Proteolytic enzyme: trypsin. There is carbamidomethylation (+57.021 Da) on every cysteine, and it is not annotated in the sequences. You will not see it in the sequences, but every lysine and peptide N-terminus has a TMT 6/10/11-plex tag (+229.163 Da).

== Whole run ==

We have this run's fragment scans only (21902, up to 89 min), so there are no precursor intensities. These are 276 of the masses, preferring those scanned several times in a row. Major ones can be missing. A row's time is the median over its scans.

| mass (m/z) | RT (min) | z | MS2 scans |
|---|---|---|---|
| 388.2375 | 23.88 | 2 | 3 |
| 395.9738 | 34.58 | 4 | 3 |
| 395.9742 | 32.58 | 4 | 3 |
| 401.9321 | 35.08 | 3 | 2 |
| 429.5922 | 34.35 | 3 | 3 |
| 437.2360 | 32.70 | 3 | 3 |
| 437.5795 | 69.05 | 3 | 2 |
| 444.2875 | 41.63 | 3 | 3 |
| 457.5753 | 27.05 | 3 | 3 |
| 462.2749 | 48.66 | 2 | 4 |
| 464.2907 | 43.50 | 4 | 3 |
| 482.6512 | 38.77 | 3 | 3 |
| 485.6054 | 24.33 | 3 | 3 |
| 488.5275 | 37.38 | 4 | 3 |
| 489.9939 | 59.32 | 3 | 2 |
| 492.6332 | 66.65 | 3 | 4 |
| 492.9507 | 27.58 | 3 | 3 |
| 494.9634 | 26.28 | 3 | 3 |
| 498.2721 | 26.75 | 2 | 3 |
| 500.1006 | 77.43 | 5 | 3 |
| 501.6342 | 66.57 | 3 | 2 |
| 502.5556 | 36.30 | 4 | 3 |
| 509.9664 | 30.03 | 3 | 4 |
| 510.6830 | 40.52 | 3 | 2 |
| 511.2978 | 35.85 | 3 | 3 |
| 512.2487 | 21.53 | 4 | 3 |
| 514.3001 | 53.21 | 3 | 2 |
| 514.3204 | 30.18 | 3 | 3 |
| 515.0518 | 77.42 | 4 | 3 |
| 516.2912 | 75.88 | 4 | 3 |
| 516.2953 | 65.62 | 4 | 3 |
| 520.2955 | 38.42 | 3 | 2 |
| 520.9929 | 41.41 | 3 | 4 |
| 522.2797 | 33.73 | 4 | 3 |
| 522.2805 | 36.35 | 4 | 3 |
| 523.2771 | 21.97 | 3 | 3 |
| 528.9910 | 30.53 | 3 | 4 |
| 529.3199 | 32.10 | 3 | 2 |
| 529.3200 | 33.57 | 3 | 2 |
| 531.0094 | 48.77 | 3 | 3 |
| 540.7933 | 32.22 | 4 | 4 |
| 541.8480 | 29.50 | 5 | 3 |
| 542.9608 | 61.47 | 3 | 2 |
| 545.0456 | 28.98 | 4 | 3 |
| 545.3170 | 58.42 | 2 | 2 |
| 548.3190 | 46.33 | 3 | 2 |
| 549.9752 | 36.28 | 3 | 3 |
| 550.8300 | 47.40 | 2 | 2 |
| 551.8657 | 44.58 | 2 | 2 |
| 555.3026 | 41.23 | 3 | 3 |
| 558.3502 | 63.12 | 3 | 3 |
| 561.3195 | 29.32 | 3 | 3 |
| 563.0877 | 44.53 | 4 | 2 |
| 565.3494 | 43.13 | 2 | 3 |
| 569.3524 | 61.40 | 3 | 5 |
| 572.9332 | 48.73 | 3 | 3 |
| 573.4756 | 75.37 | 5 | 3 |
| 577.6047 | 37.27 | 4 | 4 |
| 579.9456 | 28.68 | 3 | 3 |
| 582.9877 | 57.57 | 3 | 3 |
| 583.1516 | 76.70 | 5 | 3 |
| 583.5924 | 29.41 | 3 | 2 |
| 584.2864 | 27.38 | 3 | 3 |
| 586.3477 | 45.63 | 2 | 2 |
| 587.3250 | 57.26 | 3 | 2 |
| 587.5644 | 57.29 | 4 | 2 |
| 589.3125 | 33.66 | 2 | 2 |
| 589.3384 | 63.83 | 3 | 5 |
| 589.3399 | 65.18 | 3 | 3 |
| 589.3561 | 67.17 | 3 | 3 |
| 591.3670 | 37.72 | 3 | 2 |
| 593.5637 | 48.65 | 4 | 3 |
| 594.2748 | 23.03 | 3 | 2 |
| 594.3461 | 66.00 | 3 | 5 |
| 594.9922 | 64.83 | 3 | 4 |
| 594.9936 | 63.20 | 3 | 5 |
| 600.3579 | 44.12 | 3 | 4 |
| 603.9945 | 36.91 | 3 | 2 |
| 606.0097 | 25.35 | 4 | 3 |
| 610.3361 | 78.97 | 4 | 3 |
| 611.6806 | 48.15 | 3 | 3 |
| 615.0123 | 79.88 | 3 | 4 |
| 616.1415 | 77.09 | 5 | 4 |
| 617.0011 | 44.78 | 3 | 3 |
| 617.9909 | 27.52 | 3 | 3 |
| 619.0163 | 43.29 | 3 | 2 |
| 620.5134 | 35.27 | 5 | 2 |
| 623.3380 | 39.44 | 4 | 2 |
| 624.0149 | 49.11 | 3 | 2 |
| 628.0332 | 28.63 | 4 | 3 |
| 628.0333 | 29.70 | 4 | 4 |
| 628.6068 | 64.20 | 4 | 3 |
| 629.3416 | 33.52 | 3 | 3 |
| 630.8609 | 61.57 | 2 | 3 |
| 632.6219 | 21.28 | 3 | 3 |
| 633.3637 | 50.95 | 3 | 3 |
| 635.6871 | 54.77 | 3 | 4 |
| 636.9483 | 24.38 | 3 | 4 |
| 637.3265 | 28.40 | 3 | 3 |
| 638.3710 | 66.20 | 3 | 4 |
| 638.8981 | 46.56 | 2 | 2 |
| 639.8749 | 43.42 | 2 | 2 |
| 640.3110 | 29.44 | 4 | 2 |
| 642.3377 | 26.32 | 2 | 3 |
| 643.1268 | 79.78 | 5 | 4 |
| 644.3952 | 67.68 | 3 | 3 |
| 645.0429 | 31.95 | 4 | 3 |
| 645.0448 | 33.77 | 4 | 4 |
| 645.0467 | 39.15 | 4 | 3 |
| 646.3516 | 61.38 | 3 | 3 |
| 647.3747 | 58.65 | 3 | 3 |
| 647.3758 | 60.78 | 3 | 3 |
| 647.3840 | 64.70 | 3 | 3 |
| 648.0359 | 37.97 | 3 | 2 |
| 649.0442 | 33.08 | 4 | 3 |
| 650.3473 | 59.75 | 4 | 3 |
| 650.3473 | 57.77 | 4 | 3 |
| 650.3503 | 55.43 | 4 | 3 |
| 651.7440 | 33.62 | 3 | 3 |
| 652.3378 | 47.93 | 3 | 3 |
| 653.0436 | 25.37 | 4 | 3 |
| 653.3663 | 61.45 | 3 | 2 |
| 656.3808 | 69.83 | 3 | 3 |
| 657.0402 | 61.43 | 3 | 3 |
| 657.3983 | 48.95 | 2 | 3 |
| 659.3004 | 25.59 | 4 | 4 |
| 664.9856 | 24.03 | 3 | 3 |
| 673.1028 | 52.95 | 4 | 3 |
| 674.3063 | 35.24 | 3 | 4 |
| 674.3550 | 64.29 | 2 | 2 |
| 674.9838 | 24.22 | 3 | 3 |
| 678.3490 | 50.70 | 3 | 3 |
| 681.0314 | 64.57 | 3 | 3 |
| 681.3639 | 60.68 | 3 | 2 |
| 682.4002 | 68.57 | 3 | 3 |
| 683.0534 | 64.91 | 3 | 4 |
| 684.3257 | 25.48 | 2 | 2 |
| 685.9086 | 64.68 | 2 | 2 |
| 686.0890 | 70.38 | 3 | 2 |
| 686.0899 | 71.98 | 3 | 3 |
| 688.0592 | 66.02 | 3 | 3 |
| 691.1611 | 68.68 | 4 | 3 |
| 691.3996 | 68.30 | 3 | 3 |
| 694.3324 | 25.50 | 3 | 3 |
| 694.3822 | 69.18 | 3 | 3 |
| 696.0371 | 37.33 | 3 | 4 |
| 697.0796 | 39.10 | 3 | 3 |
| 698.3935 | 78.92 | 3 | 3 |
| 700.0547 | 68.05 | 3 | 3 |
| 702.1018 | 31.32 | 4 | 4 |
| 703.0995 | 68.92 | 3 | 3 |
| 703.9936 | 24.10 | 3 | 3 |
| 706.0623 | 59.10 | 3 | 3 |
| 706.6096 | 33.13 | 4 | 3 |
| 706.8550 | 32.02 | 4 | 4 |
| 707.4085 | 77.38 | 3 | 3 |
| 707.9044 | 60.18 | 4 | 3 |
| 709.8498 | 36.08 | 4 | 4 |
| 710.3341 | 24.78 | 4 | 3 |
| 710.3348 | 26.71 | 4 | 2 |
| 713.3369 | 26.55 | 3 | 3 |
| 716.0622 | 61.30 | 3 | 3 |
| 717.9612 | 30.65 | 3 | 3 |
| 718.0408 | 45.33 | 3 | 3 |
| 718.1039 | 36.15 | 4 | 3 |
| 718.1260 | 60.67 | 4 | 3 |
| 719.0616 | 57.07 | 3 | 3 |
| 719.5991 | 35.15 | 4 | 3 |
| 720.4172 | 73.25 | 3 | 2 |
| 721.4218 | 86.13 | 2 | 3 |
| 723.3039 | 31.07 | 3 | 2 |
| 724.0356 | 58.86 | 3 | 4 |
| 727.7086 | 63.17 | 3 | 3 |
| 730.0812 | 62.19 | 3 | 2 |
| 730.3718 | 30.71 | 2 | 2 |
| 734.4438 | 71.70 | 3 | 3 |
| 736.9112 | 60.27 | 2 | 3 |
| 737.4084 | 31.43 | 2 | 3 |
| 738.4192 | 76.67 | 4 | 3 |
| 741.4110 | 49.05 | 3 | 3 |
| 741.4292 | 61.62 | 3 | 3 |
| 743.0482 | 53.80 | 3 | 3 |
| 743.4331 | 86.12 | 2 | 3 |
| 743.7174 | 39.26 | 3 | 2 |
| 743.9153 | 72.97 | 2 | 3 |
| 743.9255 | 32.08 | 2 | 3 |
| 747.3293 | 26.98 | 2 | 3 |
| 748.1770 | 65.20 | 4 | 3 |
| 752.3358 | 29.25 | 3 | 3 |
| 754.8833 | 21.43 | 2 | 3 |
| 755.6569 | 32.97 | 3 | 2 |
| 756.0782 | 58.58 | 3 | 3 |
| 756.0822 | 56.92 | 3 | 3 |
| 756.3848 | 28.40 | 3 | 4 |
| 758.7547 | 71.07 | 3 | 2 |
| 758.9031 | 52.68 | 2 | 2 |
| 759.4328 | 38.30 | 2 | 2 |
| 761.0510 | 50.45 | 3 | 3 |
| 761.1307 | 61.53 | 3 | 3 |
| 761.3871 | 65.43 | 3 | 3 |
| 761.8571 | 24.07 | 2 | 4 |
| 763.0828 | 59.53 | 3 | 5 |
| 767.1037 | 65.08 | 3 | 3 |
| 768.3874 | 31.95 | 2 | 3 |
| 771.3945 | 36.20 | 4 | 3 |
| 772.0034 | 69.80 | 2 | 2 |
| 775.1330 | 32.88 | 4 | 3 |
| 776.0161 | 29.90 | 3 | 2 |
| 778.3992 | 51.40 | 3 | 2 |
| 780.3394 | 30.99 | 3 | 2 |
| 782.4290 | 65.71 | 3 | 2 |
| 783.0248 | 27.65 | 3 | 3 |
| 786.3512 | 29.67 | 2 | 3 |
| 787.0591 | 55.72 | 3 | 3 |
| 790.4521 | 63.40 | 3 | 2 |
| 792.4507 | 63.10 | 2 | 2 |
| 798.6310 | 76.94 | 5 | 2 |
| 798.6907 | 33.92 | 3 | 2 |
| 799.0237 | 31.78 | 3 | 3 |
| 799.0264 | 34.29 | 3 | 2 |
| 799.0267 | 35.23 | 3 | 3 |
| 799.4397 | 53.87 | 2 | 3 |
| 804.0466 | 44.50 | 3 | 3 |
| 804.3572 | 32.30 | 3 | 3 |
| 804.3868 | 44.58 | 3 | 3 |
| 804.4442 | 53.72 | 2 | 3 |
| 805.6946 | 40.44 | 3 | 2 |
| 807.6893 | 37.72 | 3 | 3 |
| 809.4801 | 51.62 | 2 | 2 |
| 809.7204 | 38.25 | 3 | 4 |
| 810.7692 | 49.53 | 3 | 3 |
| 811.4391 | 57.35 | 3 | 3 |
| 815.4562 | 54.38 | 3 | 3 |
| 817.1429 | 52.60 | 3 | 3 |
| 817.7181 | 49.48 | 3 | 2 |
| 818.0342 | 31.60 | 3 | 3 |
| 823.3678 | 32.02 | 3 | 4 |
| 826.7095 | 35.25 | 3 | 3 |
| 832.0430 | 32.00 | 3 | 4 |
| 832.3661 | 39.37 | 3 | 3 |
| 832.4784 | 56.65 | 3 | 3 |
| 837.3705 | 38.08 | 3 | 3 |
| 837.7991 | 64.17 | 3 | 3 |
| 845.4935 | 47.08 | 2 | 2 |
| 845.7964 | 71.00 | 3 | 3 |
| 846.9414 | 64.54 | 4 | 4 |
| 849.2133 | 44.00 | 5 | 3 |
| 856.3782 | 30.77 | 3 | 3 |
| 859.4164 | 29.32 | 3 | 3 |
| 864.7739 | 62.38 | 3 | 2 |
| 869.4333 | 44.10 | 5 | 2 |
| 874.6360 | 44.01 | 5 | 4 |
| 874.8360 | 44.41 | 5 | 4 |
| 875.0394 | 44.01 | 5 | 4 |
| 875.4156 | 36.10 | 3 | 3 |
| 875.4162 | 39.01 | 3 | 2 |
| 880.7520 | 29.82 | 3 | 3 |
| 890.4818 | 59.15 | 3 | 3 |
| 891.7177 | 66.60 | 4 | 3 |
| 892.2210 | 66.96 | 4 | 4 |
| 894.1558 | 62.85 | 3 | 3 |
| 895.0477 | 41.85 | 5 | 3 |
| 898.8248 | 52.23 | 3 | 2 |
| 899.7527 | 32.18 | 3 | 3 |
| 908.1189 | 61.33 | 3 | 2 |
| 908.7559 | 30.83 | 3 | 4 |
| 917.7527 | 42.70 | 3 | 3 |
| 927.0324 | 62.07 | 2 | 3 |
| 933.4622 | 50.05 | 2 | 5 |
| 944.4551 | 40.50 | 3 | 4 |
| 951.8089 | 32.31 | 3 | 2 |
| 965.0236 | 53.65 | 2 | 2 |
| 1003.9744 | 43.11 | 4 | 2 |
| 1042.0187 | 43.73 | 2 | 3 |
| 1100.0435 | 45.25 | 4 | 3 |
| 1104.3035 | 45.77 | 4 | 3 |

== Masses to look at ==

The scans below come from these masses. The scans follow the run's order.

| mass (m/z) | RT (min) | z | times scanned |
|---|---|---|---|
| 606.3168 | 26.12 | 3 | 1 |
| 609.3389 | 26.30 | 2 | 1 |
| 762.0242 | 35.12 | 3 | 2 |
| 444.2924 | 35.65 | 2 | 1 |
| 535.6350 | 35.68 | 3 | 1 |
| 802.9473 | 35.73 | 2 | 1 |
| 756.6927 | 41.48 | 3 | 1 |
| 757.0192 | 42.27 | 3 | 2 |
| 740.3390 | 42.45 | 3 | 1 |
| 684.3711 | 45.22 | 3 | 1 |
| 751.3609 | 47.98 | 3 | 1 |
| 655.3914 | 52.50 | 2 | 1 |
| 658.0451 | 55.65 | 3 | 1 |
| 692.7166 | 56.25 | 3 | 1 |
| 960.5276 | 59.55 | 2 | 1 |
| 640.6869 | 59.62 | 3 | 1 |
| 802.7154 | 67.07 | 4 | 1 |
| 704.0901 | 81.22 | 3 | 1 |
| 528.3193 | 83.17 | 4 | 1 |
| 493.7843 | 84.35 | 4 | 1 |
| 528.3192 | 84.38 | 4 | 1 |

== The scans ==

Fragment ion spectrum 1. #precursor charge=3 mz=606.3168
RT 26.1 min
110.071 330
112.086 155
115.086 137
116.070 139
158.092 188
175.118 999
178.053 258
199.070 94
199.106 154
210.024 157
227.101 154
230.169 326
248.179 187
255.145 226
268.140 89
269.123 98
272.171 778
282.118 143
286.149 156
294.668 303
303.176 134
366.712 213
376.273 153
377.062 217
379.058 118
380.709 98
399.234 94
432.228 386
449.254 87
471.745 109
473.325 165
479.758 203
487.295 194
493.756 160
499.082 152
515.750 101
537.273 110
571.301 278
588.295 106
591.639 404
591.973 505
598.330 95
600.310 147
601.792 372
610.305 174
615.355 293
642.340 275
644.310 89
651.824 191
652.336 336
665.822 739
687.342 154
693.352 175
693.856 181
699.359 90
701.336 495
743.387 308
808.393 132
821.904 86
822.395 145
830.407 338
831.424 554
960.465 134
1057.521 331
Fragment ions: 112.086 = imm. R-17, 158.092 = y1-17, 175.118 = y1, 199.106 = internal TP, 227.101 = internal PE, 230.169 = tag ion, 286.149 = y2-17, 294.668 = b3^2, 303.176 = y2, 380.709 = b5^2, 399.234 = y3-17, 432.228 = b2, 487.295 = y4, 493.756 = b7^2, 537.273 = b8^2, 571.301 = b3-17, 598.330 = y5-17, 600.310 = parent-18^3, 601.792 = b9^2, 615.355 = y5, 642.340 = b4-17, 665.822 = b10^2, 693.352 = y12^2, 693.856 = y12^2+i, 701.336 = b11^2, 743.387 = b5-17, 821.904 = b13^2, 831.424 = y7, 960.465 = y8, 1057.521 = y9
Top hit: SDRATPESEQALQR
Match probability: 99%

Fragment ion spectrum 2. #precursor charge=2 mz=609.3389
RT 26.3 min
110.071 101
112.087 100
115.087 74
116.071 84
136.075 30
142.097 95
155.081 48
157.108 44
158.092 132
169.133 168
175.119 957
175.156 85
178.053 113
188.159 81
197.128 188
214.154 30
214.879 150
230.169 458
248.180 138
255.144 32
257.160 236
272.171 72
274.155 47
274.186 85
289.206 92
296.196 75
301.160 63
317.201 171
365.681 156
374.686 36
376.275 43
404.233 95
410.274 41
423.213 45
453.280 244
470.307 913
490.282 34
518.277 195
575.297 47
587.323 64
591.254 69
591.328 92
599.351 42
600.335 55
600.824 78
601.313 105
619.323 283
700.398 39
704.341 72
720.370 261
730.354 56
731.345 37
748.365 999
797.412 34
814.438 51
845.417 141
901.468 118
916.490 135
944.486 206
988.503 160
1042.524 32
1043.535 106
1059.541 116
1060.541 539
Fragment ions: 112.087 = imm. R-17, 157.108 = y1-18, 158.092 = y1-17, 169.133 = internal PV-28, 175.119 = y1, 197.128 = internal PV, 230.169 = tag ion, 257.160 = y2-17, 274.186 = y2, 289.206 = a1, 296.196 = internal PVV, 317.201 = b1, 404.233 = b2, 453.280 = y4-17, 470.307 = y4, 490.282 = a3, 518.277 = b3, 591.328 = a4, 599.351 = y5, 600.335 = parent-18^2, 600.824 = parent-17^2, 601.313 = b4-18, 619.323 = b4, 700.398 = y6, 720.370 = a5, 730.354 = b5-18, 731.345 = b5-17, 748.365 = b5, 797.412 = y7-17, 814.438 = y7, 845.417 = b6, 901.468 = y8, 916.490 = a7, 944.486 = b7
Top hit: SSNTEPVVR
Match probability: 99%

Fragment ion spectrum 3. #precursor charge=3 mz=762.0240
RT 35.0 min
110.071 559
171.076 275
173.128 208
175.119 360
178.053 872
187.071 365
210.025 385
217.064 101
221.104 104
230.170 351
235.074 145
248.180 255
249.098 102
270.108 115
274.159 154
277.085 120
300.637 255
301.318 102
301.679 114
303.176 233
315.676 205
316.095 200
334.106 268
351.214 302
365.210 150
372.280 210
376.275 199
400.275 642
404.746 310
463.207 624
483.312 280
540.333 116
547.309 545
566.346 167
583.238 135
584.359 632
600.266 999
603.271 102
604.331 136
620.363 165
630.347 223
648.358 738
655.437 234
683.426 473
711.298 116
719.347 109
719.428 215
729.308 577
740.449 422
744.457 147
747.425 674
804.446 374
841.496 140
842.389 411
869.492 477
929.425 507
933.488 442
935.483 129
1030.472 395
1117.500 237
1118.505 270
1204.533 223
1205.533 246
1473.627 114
Fragment ions: 110.071 = imm. H, 175.119 = y1, 187.071 = internal GE, 217.064 = internal M[Oxidation]S-18, 230.170 = tag ion, 235.074 = internal M[Oxidation]S, 277.085 = internal EM[Oxidation], 300.637 = y4^2, 303.176 = y2, 316.095 = internal GEM[Oxidation]-18, 334.106 = internal GEM[Oxidation], 372.280 = a2, 400.275 = b2, 463.207 = y3, 483.312 = b3-64, 547.309 = b3, 583.238 = y4-17, 584.359 = b4-64, 600.266 = y4, 620.363 = a4, 630.347 = b4-18, 648.358 = b4, 683.426 = b5-64, 711.298 = y5-18, 719.428 = a5, 729.308 = y5, 740.449 = b6-64, 747.425 = b5, 804.446 = b6, 842.389 = y6, 869.492 = b7-64, 929.425 = y7, 933.488 = b7, 1030.472 = y8, 1117.500 = y9, 1118.505 = y9+i, 1204.533 = y10, 1205.533 = y10+i, 1473.627 = y13-64
Top hit: GLM[Oxidation]TVGEM[Oxidation]SSTSLEHCQR
Match probability: 99%

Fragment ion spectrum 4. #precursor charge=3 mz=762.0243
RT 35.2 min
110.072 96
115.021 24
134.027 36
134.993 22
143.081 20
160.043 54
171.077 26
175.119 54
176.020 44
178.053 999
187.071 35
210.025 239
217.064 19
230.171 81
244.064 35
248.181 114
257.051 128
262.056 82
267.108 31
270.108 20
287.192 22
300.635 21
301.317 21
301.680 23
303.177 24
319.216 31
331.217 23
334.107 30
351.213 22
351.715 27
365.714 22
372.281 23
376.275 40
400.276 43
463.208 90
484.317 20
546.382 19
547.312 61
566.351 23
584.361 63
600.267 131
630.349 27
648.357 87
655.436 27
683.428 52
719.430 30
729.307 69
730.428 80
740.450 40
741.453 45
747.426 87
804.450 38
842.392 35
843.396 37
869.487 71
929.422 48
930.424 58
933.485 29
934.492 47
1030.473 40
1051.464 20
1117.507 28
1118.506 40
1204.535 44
Same precursor as scan 3 and at about the same time. Shared peaks include that scan's y4, y4^2, y5, y6, y7, y8, y9 and y10.
Fragment ions: 110.072 = imm. H, 175.119 = y1, 230.171 = tag ion, 287.192 = b1, 300.635 = y4^2, 303.177 = y2, 334.107 = internal GEM[Oxidation], 372.281 = a2, 400.276 = b2, 463.208 = y3, 547.312 = b3, 584.361 = b4-64, 600.267 = y4, 630.349 = b4-18, 648.357 = b4, 683.428 = b5-64, 719.430 = a5, 729.307 = y5, 740.450 = b6-64, 747.426 = b5, 804.450 = b6, 842.392 = y6, 843.396 = y6+i, 869.487 = b7-64, 929.422 = y7, 933.485 = b7, 1030.473 = y8, 1117.507 = y9, 1204.535 = y10
Top hit: GLM[Oxidation]TVGEM[Oxidation]SSTSLEHCQR
Match probability: 99%

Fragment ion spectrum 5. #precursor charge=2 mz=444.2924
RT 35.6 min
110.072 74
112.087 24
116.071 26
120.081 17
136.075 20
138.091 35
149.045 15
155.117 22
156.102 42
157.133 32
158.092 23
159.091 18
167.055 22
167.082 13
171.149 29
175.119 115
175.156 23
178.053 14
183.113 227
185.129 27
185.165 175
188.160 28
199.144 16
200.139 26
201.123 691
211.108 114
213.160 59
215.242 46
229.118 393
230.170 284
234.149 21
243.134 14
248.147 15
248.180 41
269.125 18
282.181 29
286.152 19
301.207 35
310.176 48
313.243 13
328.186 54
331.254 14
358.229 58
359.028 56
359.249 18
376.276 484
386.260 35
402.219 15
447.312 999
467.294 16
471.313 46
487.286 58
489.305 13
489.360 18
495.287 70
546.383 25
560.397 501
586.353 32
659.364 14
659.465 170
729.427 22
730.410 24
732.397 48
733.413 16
Fragment ions: no ion series assigned
Top hit: no peptide assigned

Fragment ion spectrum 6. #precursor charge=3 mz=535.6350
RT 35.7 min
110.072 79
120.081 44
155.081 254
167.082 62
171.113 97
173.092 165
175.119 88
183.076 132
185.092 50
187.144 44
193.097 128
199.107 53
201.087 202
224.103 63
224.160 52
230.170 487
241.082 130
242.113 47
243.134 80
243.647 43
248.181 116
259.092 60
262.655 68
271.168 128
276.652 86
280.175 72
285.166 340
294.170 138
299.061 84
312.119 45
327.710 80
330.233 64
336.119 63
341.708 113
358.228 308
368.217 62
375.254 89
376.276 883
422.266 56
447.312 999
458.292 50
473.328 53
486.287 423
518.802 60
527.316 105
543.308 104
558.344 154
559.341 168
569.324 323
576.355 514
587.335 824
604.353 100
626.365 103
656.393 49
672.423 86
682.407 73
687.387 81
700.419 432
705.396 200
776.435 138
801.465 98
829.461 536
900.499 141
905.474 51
Fragment ions: 173.092 = internal EA-28, 183.076 = internal EA-18, 201.087 = internal EA, 224.160 = y2^2, 230.170 = tag ion, 241.082 = internal EE-18, 243.134 = internal LE, 259.092 = internal EE, 330.233 = a1, 358.228 = b1, 376.276 = y1, 447.312 = y2, 458.292 = a2, 486.287 = b2, 558.344 = y3-18, 559.341 = a3, 569.324 = b3-18, 576.355 = y3, 587.335 = b3, 672.423 = a4, 682.407 = b4-18, 687.387 = y4-18, 700.419 = b4, 705.396 = y4, 776.435 = y5, 801.465 = a5, 829.461 = b5, 900.499 = b6, 905.474 = y6
Top hit: QQTLEAEEAK
Match probability: 99%

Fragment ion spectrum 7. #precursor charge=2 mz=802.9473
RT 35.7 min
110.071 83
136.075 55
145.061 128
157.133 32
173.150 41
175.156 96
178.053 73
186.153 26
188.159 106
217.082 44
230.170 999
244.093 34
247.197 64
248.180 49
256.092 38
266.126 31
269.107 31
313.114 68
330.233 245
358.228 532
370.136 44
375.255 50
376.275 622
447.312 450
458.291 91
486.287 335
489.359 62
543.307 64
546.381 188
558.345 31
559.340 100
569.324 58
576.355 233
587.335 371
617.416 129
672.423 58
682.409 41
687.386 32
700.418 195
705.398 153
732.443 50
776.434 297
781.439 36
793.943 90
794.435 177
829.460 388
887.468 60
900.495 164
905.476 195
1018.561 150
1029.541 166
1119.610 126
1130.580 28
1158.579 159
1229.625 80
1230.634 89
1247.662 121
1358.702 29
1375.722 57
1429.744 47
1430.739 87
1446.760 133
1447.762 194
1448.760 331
The same neutral mass as scan 6, at another charge and at about the same time. Recurring here: scan 6's b5, b6, y1, y2, y3, y4, y5 and y6.
Fragment ions: 230.170 = tag ion, 330.233 = a1, 358.228 = b1, 376.275 = y1, 447.312 = y2, 458.291 = a2, 486.287 = b2, 558.345 = y3-18, 559.340 = a3, 569.324 = b3-18, 576.355 = y3, 587.335 = b3, 672.423 = a4, 682.409 = b4-18, 687.386 = y4-18, 700.418 = b4, 705.398 = y4, 776.434 = y5, 793.943 = parent-18^2, 794.435 = parent-17^2, 829.460 = b5, 887.468 = y6-18, 900.495 = b6, 905.476 = y6, 1018.561 = y7, 1029.541 = b7, 1119.610 = y8, 1158.579 = b8, 1229.625 = b9, 1230.634 = y9-17, 1247.662 = y9
Top hit: QQTLEAEEAK
Match probability: 99%

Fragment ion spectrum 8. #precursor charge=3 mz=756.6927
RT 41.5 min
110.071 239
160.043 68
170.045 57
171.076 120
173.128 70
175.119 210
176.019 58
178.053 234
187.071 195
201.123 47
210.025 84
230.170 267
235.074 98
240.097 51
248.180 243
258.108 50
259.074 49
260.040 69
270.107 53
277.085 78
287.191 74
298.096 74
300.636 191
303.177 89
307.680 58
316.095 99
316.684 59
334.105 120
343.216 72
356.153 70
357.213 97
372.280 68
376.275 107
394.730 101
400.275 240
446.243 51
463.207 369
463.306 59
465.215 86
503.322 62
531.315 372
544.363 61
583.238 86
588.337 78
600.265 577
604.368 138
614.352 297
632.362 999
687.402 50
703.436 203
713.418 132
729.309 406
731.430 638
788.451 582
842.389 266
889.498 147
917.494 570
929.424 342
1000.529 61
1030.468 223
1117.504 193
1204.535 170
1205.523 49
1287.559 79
Against scan 3, the neutral mass is about 15.99 Da lighter. Recurring here: scan 3's y4, y4^2, y5, y6, y7, y8, y9 and y10. Shifted by that mass: scan 3's b3 to 531.315, b4 to 632.362, b5 to 731.430, b6 to 788.451, b7 to 917.494.
Fragment ions: 110.071 = imm. H, 173.128 = internal TV-28, 175.119 = y1, 187.071 = internal GE, 201.123 = internal TV, 230.170 = tag ion, 235.074 = internal M[Oxidation]S, 259.074 = internal EM[Oxidation]-18, 277.085 = internal EM[Oxidation], 287.191 = b1, 298.096 = internal HC, 300.636 = y4^2, 303.177 = y2, 316.095 = internal GEM[Oxidation]-18, 334.105 = internal GEM[Oxidation], 356.153 = y5-18^2, 372.280 = a2, 400.275 = b2, 463.207 = y3, 465.215 = y7^2, 503.322 = a3, 531.315 = b3, 583.238 = y4-17, 600.265 = y4, 604.368 = a4, 614.352 = b4-18, 632.362 = b4, 703.436 = a5, 713.418 = b5-18, 729.309 = y5, 731.430 = b5, 788.451 = b6, 842.389 = y6, 889.498 = a7, 917.494 = b7, 929.424 = y7, 1000.529 = b8-64, 1030.468 = y8, 1117.504 = y9, 1204.535 = y10
Top hit: GLMTVGEM[Oxidation]SSTSLEHCQR
Match probability: 99%

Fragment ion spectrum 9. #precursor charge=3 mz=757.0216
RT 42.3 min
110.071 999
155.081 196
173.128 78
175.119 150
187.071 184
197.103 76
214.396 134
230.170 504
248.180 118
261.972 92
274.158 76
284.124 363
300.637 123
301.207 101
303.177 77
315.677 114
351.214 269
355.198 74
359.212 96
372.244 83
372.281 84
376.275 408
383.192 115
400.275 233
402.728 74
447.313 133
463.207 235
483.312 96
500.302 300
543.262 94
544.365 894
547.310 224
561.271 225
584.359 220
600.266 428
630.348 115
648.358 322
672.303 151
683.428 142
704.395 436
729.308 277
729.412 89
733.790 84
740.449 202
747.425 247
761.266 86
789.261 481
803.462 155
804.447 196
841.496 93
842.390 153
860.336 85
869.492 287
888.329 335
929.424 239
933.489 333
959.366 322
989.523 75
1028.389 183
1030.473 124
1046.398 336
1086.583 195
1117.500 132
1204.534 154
Fragment ions: 110.071 = imm. H, 175.119 = y1, 230.170 = tag ion, 300.637 = y4^2, 303.177 = y2, 372.281 = a2, 400.275 = b2, 463.207 = y3, 483.312 = b3-64, 547.310 = b3, 584.359 = b4-64, 600.266 = y4, 630.348 = b4-18, 648.358 = b4, 683.428 = b5-64, 729.308 = y5, 729.412 = b5-18, 740.449 = b6-64, 747.425 = b5, 804.447 = b6, 842.390 = y6, 869.492 = b7-64, 929.424 = y7, 933.489 = b7, 1030.473 = y8, 1117.500 = y9, 1204.534 = y10
Top hit: GLM[Oxidation]TVGEMSSTSLEHCQR with an M+1 precursor
Match probability: 90%

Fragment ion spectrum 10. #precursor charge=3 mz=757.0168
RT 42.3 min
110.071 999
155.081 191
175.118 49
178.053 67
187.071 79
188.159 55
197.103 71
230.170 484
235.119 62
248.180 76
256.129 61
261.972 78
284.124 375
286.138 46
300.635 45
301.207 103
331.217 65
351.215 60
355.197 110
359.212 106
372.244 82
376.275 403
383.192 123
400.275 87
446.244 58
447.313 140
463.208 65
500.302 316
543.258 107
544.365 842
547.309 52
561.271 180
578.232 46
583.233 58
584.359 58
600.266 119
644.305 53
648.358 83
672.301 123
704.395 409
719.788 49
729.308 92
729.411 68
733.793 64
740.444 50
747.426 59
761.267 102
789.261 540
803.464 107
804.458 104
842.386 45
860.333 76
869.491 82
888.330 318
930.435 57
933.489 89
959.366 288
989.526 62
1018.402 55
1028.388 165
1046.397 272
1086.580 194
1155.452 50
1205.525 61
Fragment ions: no ion series assigned
Top hit: unidentified

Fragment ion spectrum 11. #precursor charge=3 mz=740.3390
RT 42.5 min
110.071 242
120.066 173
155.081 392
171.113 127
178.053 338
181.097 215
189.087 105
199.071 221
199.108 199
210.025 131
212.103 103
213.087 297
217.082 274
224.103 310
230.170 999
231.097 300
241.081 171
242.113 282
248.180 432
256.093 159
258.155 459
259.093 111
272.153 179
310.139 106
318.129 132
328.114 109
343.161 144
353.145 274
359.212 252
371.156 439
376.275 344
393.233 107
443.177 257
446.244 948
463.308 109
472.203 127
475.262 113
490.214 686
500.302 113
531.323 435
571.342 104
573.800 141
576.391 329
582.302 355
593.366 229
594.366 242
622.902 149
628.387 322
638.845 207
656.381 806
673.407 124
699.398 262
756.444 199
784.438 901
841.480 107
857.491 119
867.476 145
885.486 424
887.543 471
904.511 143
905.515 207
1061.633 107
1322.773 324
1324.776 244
Fragment ions: 120.066 = y1, 224.103 = internal PGS-18, 230.170 = tag ion, 231.097 = y2-18, 242.113 = internal PGS, 318.129 = y3-18, 359.212 = b1, 371.156 = internal EPGS, 443.177 = internal PTED, 446.244 = b2, 472.203 = y5-18, 490.214 = y5, 628.387 = a4, 656.381 = b4, 756.444 = a5, 784.438 = b5, 857.491 = a6, 867.476 = b6-18, 885.486 = b6
Top hit: ESPLQTPTEDGSEEPGSET
Match probability: 90%

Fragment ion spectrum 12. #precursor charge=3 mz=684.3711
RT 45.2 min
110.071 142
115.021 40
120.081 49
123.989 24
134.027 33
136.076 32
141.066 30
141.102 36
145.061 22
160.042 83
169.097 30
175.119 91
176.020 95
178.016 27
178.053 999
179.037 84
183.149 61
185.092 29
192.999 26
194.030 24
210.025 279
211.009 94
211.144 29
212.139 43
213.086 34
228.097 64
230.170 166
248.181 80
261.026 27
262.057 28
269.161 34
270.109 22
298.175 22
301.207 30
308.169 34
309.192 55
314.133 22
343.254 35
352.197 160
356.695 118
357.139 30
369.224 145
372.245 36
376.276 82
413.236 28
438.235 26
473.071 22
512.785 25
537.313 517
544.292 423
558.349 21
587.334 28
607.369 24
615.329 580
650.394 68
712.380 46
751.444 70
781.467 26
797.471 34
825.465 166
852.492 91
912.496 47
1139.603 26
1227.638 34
Fragment ions: 141.102 = internal AP-28, 145.061 = internal SG, 169.097 = internal AP, 175.119 = y1, 183.149 = internal PL-28, 211.144 = internal PL, 230.170 = tag ion, 269.161 = y5^2, 298.175 = internal PLS, 301.207 = b1, 352.197 = y3-17, 369.224 = y3, 372.245 = b2, 413.236 = internal TTLP, 537.313 = y5, 544.292 = b4, 587.334 = a5, 615.329 = b5, 650.394 = y6, 712.380 = b6, 751.444 = y7, 797.471 = a7, 825.465 = b7, 852.492 = y8, 912.496 = b8, 1139.603 = y11
Top hit: AAGDAPLSGTETTLPAPPR
Match probability: 99%

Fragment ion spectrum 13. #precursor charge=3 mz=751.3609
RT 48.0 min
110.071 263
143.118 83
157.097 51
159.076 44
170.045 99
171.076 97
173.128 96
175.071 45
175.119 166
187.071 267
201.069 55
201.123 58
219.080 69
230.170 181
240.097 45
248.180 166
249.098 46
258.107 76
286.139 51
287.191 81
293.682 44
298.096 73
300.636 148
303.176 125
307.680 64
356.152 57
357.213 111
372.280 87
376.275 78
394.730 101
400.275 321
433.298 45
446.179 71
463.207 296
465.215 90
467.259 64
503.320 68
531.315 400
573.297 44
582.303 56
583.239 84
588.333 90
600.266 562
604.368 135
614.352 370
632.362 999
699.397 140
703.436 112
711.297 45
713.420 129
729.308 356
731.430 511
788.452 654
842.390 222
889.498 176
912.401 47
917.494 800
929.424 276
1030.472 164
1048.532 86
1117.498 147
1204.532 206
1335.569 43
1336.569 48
Relative to scan 8, this peptide measures about 16.00 Da lighter. Shared peaks include scan 8's y4^2, y5, y6, y7, y7^2, y8, y9 and y10.
Fragment ions: 110.071 = imm. H, 157.097 = internal VG, 159.076 = internal GE-28, 173.128 = internal TV-28, 175.071 = internal SS, 175.119 = y1, 187.071 = internal GE, 201.069 = internal MS-18, 201.123 = internal TV, 219.080 = internal MS, 230.170 = tag ion, 286.139 = internal VGE, 287.191 = b1, 298.096 = internal HC, 300.636 = y4^2, 303.176 = y2, 356.152 = y5-18^2, 372.280 = a2, 400.275 = b2, 446.179 = y3-17, 463.207 = y3, 465.215 = y7^2, 503.320 = a3, 531.315 = b3, 583.239 = y4-17, 600.266 = y4, 604.368 = a4, 614.352 = b4-18, 632.362 = b4, 703.436 = a5, 711.297 = y5-18, 713.420 = b5-18, 729.308 = y5, 731.430 = b5, 788.452 = b6, 842.390 = y6, 889.498 = a7, 912.401 = y7-17, 917.494 = b7, 929.424 = y7, 1030.472 = y8, 1048.532 = b8, 1117.498 = y9, 1204.532 = y10, 1335.569 = y11, 1336.569 = y11+i
Top hit: GLMTVGEMSSTSLEHCQR
Match probability: 99%

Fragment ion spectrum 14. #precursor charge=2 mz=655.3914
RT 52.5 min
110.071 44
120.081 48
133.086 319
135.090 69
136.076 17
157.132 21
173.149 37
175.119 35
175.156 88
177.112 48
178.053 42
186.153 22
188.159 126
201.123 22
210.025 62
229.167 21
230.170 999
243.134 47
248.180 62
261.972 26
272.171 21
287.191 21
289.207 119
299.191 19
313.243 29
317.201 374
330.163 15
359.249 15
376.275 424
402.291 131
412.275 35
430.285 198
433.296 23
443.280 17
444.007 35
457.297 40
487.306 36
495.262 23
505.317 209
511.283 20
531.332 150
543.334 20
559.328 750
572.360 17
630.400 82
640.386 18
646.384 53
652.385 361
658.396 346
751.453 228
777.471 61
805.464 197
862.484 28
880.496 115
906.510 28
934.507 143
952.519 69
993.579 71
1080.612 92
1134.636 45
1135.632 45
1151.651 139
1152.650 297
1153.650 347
Fragment ions: 120.081 = imm. F, 230.170 = tag ion, 243.134 = internal LE, 289.207 = a1, 317.201 = b1, 359.249 = y1-17, 376.275 = y1, 402.291 = a2, 412.275 = b2-18, 430.285 = b2, 487.306 = y2-18, 505.317 = y2, 531.332 = a3, 559.328 = b3, 630.400 = a4, 640.386 = b4-18, 646.384 = parent-18^2, 652.385 = y3, 658.396 = b4, 751.453 = y4, 777.471 = a5, 805.464 = b5, 862.484 = y5-18, 880.496 = y5, 906.510 = a6, 934.507 = b6, 993.579 = y6
Top hit: SLEVFEK
Match probability: 99%

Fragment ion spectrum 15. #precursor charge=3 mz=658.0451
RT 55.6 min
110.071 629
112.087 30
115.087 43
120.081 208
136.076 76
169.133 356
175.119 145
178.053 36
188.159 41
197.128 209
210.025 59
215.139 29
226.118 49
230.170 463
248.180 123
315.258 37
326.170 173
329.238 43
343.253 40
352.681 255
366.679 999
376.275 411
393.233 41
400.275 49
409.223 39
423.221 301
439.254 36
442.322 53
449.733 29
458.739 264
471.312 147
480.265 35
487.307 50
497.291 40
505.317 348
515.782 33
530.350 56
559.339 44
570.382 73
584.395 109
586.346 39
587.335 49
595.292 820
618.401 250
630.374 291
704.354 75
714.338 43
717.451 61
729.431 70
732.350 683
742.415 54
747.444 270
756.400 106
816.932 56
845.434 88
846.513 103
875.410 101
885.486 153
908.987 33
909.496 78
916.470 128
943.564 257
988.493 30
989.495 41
Fragment ions: 110.071 = imm. H, 136.076 = imm. Y, 169.133 = internal PV-28, 197.128 = internal PV, 230.170 = tag ion, 326.170 = internal PVE, 366.679 = b4^2, 376.275 = y1, 393.233 = b1, 423.221 = b5^2, 439.254 = internal LPVE, 449.733 = b6-18^2, 458.739 = b6^2, 480.265 = b2, 487.307 = y2-18, 505.317 = y2, 595.292 = b3, 618.401 = y3, 704.354 = a4, 714.338 = b4-18, 729.431 = y4-18, 732.350 = b4, 747.444 = y4, 845.434 = b5, 846.513 = y5, 916.470 = b6, 943.564 = y6
Top hit: YSDHIALPVEIEK
Match probability: 99%

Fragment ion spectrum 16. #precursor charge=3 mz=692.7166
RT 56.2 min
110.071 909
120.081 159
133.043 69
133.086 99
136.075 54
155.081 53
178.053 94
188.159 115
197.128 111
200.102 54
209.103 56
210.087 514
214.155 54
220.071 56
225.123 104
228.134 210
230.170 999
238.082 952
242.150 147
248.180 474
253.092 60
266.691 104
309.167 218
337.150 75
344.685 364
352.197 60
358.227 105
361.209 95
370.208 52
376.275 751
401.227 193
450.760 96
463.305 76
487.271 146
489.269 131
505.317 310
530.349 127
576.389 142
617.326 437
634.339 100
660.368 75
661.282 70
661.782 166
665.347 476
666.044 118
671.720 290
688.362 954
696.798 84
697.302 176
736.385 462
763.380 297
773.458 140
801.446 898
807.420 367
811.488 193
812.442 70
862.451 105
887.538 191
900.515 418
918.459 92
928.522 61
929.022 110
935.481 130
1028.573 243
Fragment ions: 133.043 = imm. C(cam), 230.170 = tag ion, 361.209 = b1, 370.208 = internal QLQ, 376.275 = y1, 487.271 = y11^3, 489.269 = b2, 505.317 = y2, 617.326 = b3, 660.368 = a4, 665.347 = y3, 688.362 = b4, 736.385 = y4, 801.446 = b5, 807.420 = y5, 900.515 = b6, 918.459 = y6-17, 935.481 = y6, 1028.573 = b7
Top hit: MQQALVQLQAACEK
Match probability: 99%

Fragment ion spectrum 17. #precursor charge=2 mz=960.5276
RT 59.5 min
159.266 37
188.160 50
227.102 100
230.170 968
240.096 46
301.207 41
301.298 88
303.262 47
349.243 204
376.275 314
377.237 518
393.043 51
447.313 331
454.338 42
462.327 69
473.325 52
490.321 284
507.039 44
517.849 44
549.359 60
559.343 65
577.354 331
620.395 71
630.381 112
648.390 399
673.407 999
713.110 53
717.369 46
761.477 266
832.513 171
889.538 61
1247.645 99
Fragment ions: 227.102 = internal PE, 230.170 = tag ion, 349.243 = a1, 376.275 = y1, 377.237 = b1, 447.313 = y2, 462.327 = a2, 490.321 = b2, 549.359 = a3, 559.343 = b3-18, 577.354 = b3, 620.395 = a4, 630.381 = b4-18, 648.390 = b4, 673.407 = y4, 761.477 = b5, 832.513 = b6, 889.538 = b7, 1247.645 = b10
Top hit: FLSALAGENDPEAK
Match probability: 99%

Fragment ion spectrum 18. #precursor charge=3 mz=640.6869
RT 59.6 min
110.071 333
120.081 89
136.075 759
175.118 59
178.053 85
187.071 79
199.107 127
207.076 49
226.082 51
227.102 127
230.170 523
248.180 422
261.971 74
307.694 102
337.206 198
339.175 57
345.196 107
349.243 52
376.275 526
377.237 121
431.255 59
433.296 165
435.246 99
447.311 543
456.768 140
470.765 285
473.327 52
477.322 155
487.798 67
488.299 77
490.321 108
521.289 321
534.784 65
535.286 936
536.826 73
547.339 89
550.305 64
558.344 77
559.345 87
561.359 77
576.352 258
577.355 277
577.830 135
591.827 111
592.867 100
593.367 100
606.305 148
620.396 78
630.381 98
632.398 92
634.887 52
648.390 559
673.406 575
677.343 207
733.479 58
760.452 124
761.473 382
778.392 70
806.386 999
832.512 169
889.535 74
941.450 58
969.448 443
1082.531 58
The same neutral mass as scan 17, at another charge and at about the same time. The peaks in common include that scan's b3, b4, b5, b6, b7, y1, y2 and y4.
Fragment ions: 120.081 = imm. F, 230.170 = tag ion, 337.206 = y4^2, 349.243 = a1, 376.275 = y1, 377.237 = b1, 447.311 = y2, 490.321 = b2, 558.344 = y3-18, 559.345 = b3-18, 576.352 = y3, 577.355 = b3, 620.396 = a4, 630.381 = b4-18, 648.390 = b4, 673.406 = y4, 733.479 = a5, 761.473 = b5, 832.512 = b6, 889.535 = b7
Top hit: FLSALAGENDPEAK
Match probability: 99%

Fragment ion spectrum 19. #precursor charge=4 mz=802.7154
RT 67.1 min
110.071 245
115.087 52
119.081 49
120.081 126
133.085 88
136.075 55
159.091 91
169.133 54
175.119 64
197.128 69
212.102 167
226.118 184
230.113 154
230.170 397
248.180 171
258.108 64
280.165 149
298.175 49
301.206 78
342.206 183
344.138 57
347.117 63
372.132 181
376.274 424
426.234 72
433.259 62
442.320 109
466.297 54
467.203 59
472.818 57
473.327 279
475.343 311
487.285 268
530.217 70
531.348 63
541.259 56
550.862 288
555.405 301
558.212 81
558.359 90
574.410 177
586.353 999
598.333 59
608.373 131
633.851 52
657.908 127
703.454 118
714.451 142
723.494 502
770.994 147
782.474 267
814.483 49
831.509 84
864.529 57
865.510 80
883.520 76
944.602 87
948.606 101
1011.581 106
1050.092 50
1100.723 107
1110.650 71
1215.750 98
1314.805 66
Fragment ions: 159.091 = imm. W, 169.133 = internal VP-28, 197.128 = internal VP, 212.102 = internal PN, 230.113 = internal TQ, 230.170 = tag ion, 280.165 = internal PVT-18, 298.175 = internal PVT, 301.206 = b1, 347.117 = internal CW, 372.132 = internal PNC, 376.274 = y1, 426.234 = internal PVTQ, 472.818 = y4^2, 473.327 = y2, 487.285 = b2, 550.862 = y6^2, 558.212 = internal PNCW, 558.359 = a3, 586.353 = b3, 608.373 = y7^2, 657.908 = y8^2, 714.451 = y9^2, 770.994 = y10^2, 782.474 = b5, 865.510 = b6-18, 883.520 = b6, 1011.581 = b7, 1100.723 = y6, 1110.650 = b8, 1215.750 = y7, 1314.805 = y8
Top hit: AWVPVTQVPNCWLLVDGVNKPK
Match probability: 99%

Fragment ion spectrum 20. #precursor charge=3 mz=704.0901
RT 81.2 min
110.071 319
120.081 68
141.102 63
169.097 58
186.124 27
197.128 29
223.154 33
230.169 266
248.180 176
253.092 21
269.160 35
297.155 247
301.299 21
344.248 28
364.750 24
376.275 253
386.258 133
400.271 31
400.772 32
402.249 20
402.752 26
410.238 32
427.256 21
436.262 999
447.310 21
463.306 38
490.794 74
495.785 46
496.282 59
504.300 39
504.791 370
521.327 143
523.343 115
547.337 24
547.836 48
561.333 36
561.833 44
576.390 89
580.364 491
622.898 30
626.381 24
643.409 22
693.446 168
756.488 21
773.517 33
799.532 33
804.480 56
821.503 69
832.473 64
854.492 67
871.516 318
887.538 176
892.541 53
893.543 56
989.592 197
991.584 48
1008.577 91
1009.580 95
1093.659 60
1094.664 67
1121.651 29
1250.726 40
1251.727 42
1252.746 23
Fragment ions: 110.071 = imm. H, 120.081 = imm. F, 141.102 = internal PA-28, 169.097 = internal PA, 230.169 = tag ion, 253.092 = internal DH, 297.155 = internal PAQ, 376.275 = y1, 410.238 = internal IPAQ, 427.256 = b6-18^2, 436.262 = b6^2, 495.785 = b7-18^2, 496.282 = b7-17^2, 504.791 = b7^2, 523.343 = y2, 561.333 = b8^2, 561.833 = b8^2+i, 580.364 = y3, 626.381 = b4-17, 643.409 = b4, 693.446 = y4, 756.488 = b5, 804.480 = y5-17, 821.503 = y5, 854.492 = b6-17, 871.516 = b6, 892.541 = y6, 893.543 = y6+i, 989.592 = y7, 1008.577 = b7, 1009.580 = b7+i, 1093.659 = a8, 1094.664 = a8+i, 1121.651 = b8
Top hit: RGTVIDHIPAQIGFK
Match probability: 99%

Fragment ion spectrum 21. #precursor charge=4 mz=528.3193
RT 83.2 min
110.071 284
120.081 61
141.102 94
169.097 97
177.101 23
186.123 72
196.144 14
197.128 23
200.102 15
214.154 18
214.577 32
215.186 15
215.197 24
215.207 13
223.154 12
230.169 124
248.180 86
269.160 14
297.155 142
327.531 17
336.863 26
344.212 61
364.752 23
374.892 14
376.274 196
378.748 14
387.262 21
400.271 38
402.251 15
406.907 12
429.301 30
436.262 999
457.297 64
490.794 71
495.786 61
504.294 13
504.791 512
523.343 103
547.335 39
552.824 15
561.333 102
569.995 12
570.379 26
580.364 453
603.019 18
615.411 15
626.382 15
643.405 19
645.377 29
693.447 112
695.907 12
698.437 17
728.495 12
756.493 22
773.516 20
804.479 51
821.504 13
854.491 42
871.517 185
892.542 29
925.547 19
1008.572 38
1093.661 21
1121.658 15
The same neutral mass as scan 20, in a different charge state, but 2 min later. Shared peaks include scan 20's b8, b8^2, y1, y2, y3, y4, y5 and y6.
Fragment ions: 110.071 = imm. H, 120.081 = imm. F, 141.102 = internal PA-28, 169.097 = internal PA, 200.102 = internal AQ, 230.169 = tag ion, 297.155 = internal PAQ, 336.863 = b7^3, 376.274 = y1, 378.748 = b5^2, 406.907 = b9^3, 436.262 = b6^2, 495.786 = b7-18^2, 504.791 = b7^2, 523.343 = y2, 552.824 = b8-17^2, 561.333 = b8^2, 580.364 = y3, 615.411 = a4, 626.382 = b4-17, 643.405 = b4, 645.377 = b10^2, 693.447 = y4, 728.495 = a5, 756.493 = b5, 804.479 = y5-17, 821.504 = y5, 854.491 = b6-17, 871.517 = b6, 892.542 = y6, 1008.572 = b7, 1093.661 = a8, 1121.658 = b8
Top hit: RGTVIDHIPAQIGFK
Match probability: 99%

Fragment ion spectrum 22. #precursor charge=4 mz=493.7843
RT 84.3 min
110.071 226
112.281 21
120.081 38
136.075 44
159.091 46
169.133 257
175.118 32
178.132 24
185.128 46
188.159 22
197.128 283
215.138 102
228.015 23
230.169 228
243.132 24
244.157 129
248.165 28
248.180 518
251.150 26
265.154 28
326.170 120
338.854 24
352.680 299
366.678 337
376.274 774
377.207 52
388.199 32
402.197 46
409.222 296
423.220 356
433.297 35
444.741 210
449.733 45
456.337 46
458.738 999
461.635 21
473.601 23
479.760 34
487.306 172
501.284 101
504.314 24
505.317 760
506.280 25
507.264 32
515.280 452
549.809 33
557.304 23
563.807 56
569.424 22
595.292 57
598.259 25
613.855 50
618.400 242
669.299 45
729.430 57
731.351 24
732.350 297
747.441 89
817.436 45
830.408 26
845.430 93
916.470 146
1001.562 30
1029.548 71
Same neutral mass as scan 15, at another charge, but 29 min later. The peaks in common include scan 15's b5, b5^2, b6, b6^2, y1, y2, y3 and y4.
Fragment ions: 110.071 = imm. H, 136.075 = imm. Y, 169.133 = internal PV-28, 185.128 = internal IA, 197.128 = internal PV, 215.138 = internal EI-28, 230.169 = tag ion, 243.132 = internal EI, 244.157 = y2-18^2, 251.150 = internal HI, 326.170 = internal PVE, 366.678 = b4^2, 376.274 = y1, 423.220 = b5^2, 449.733 = b6-18^2, 458.738 = b6^2, 487.306 = y2-18, 505.317 = y2, 506.280 = b7-18^2, 515.280 = b7^2, 563.807 = b8^2, 595.292 = b3, 618.400 = y3, 729.430 = y4-18, 732.350 = b4, 747.441 = y4, 817.436 = a5, 845.430 = b5, 916.470 = b6, 1001.562 = a7, 1029.548 = b7
Top hit: YSDHIALPVEIEK
Match probability: 99%

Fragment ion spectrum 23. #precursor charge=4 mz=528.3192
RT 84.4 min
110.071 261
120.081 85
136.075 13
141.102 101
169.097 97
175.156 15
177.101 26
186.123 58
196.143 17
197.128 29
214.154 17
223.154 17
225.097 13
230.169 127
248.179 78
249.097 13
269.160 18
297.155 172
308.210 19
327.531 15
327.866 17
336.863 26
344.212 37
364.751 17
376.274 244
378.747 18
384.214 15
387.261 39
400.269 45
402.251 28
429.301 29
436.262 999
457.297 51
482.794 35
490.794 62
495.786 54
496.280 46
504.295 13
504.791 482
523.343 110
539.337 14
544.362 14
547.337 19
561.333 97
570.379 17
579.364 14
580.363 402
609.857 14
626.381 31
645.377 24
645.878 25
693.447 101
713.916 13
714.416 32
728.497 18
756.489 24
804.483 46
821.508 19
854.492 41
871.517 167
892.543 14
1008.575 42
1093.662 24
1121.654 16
The same precursor as scan 21. Recurring here: that scan's b8^2, b10^2, y1, y2, y3, y4, y5 and y6.
Fragment ions: 110.071 = imm. H, 120.081 = imm. F, 141.102 = internal PA-28, 169.097 = internal PA, 230.169 = tag ion, 297.155 = internal PAQ, 336.863 = b7^3, 376.274 = y1, 378.747 = b5^2, 436.262 = b6^2, 495.786 = b7-18^2, 496.280 = b7-17^2, 504.791 = b7^2, 523.343 = y2, 561.333 = b8^2, 580.363 = y3, 609.857 = b9^2, 626.381 = b4-17, 645.377 = b10^2, 645.878 = b10^2+i, 693.447 = y4, 728.497 = a5, 756.489 = b5, 804.483 = y5-17, 821.508 = y5, 854.492 = b6-17, 871.517 = b6, 892.543 = y6, 1008.575 = b7, 1093.662 = a8, 1121.654 = b8
Top hit: RGTVIDHIPAQIGFK
Match probability: 99%

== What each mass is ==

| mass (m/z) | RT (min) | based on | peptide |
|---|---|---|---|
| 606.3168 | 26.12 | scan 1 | SDRATPESEQALQR |
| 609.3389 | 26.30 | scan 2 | SSNTEPVVR |
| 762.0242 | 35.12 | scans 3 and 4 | GLM[Oxidation]TVGEM[Oxidation]SSTSLEHCQR |
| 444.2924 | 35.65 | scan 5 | unknown |
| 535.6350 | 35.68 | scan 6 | QQTLEAEEAK |
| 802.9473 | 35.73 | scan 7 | QQTLEAEEAK |
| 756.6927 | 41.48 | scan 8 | GLMTVGEM[Oxidation]SSTSLEHCQR |
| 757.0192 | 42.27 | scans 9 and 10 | GLM[Oxidation]TVGEMSSTSLEHCQR with an M+1 precursor |
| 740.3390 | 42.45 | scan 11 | ESPLQTPTEDGSEEPGSET |
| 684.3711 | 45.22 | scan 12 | AAGDAPLSGTETTLPAPPR |
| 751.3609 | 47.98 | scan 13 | GLMTVGEMSSTSLEHCQR |
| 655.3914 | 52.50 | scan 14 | SLEVFEK |
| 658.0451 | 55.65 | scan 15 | YSDHIALPVEIEK |
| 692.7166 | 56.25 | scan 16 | MQQALVQLQAACEK |
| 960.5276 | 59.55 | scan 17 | FLSALAGENDPEAK |
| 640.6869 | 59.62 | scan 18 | FLSALAGENDPEAK |
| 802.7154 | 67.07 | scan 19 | AWVPVTQVPNCWLLVDGVNKPK |
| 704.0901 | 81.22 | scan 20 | RGTVIDHIPAQIGFK |
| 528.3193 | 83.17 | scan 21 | RGTVIDHIPAQIGFK |
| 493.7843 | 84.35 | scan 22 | YSDHIALPVEIEK |
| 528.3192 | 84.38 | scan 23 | RGTVIDHIPAQIGFK |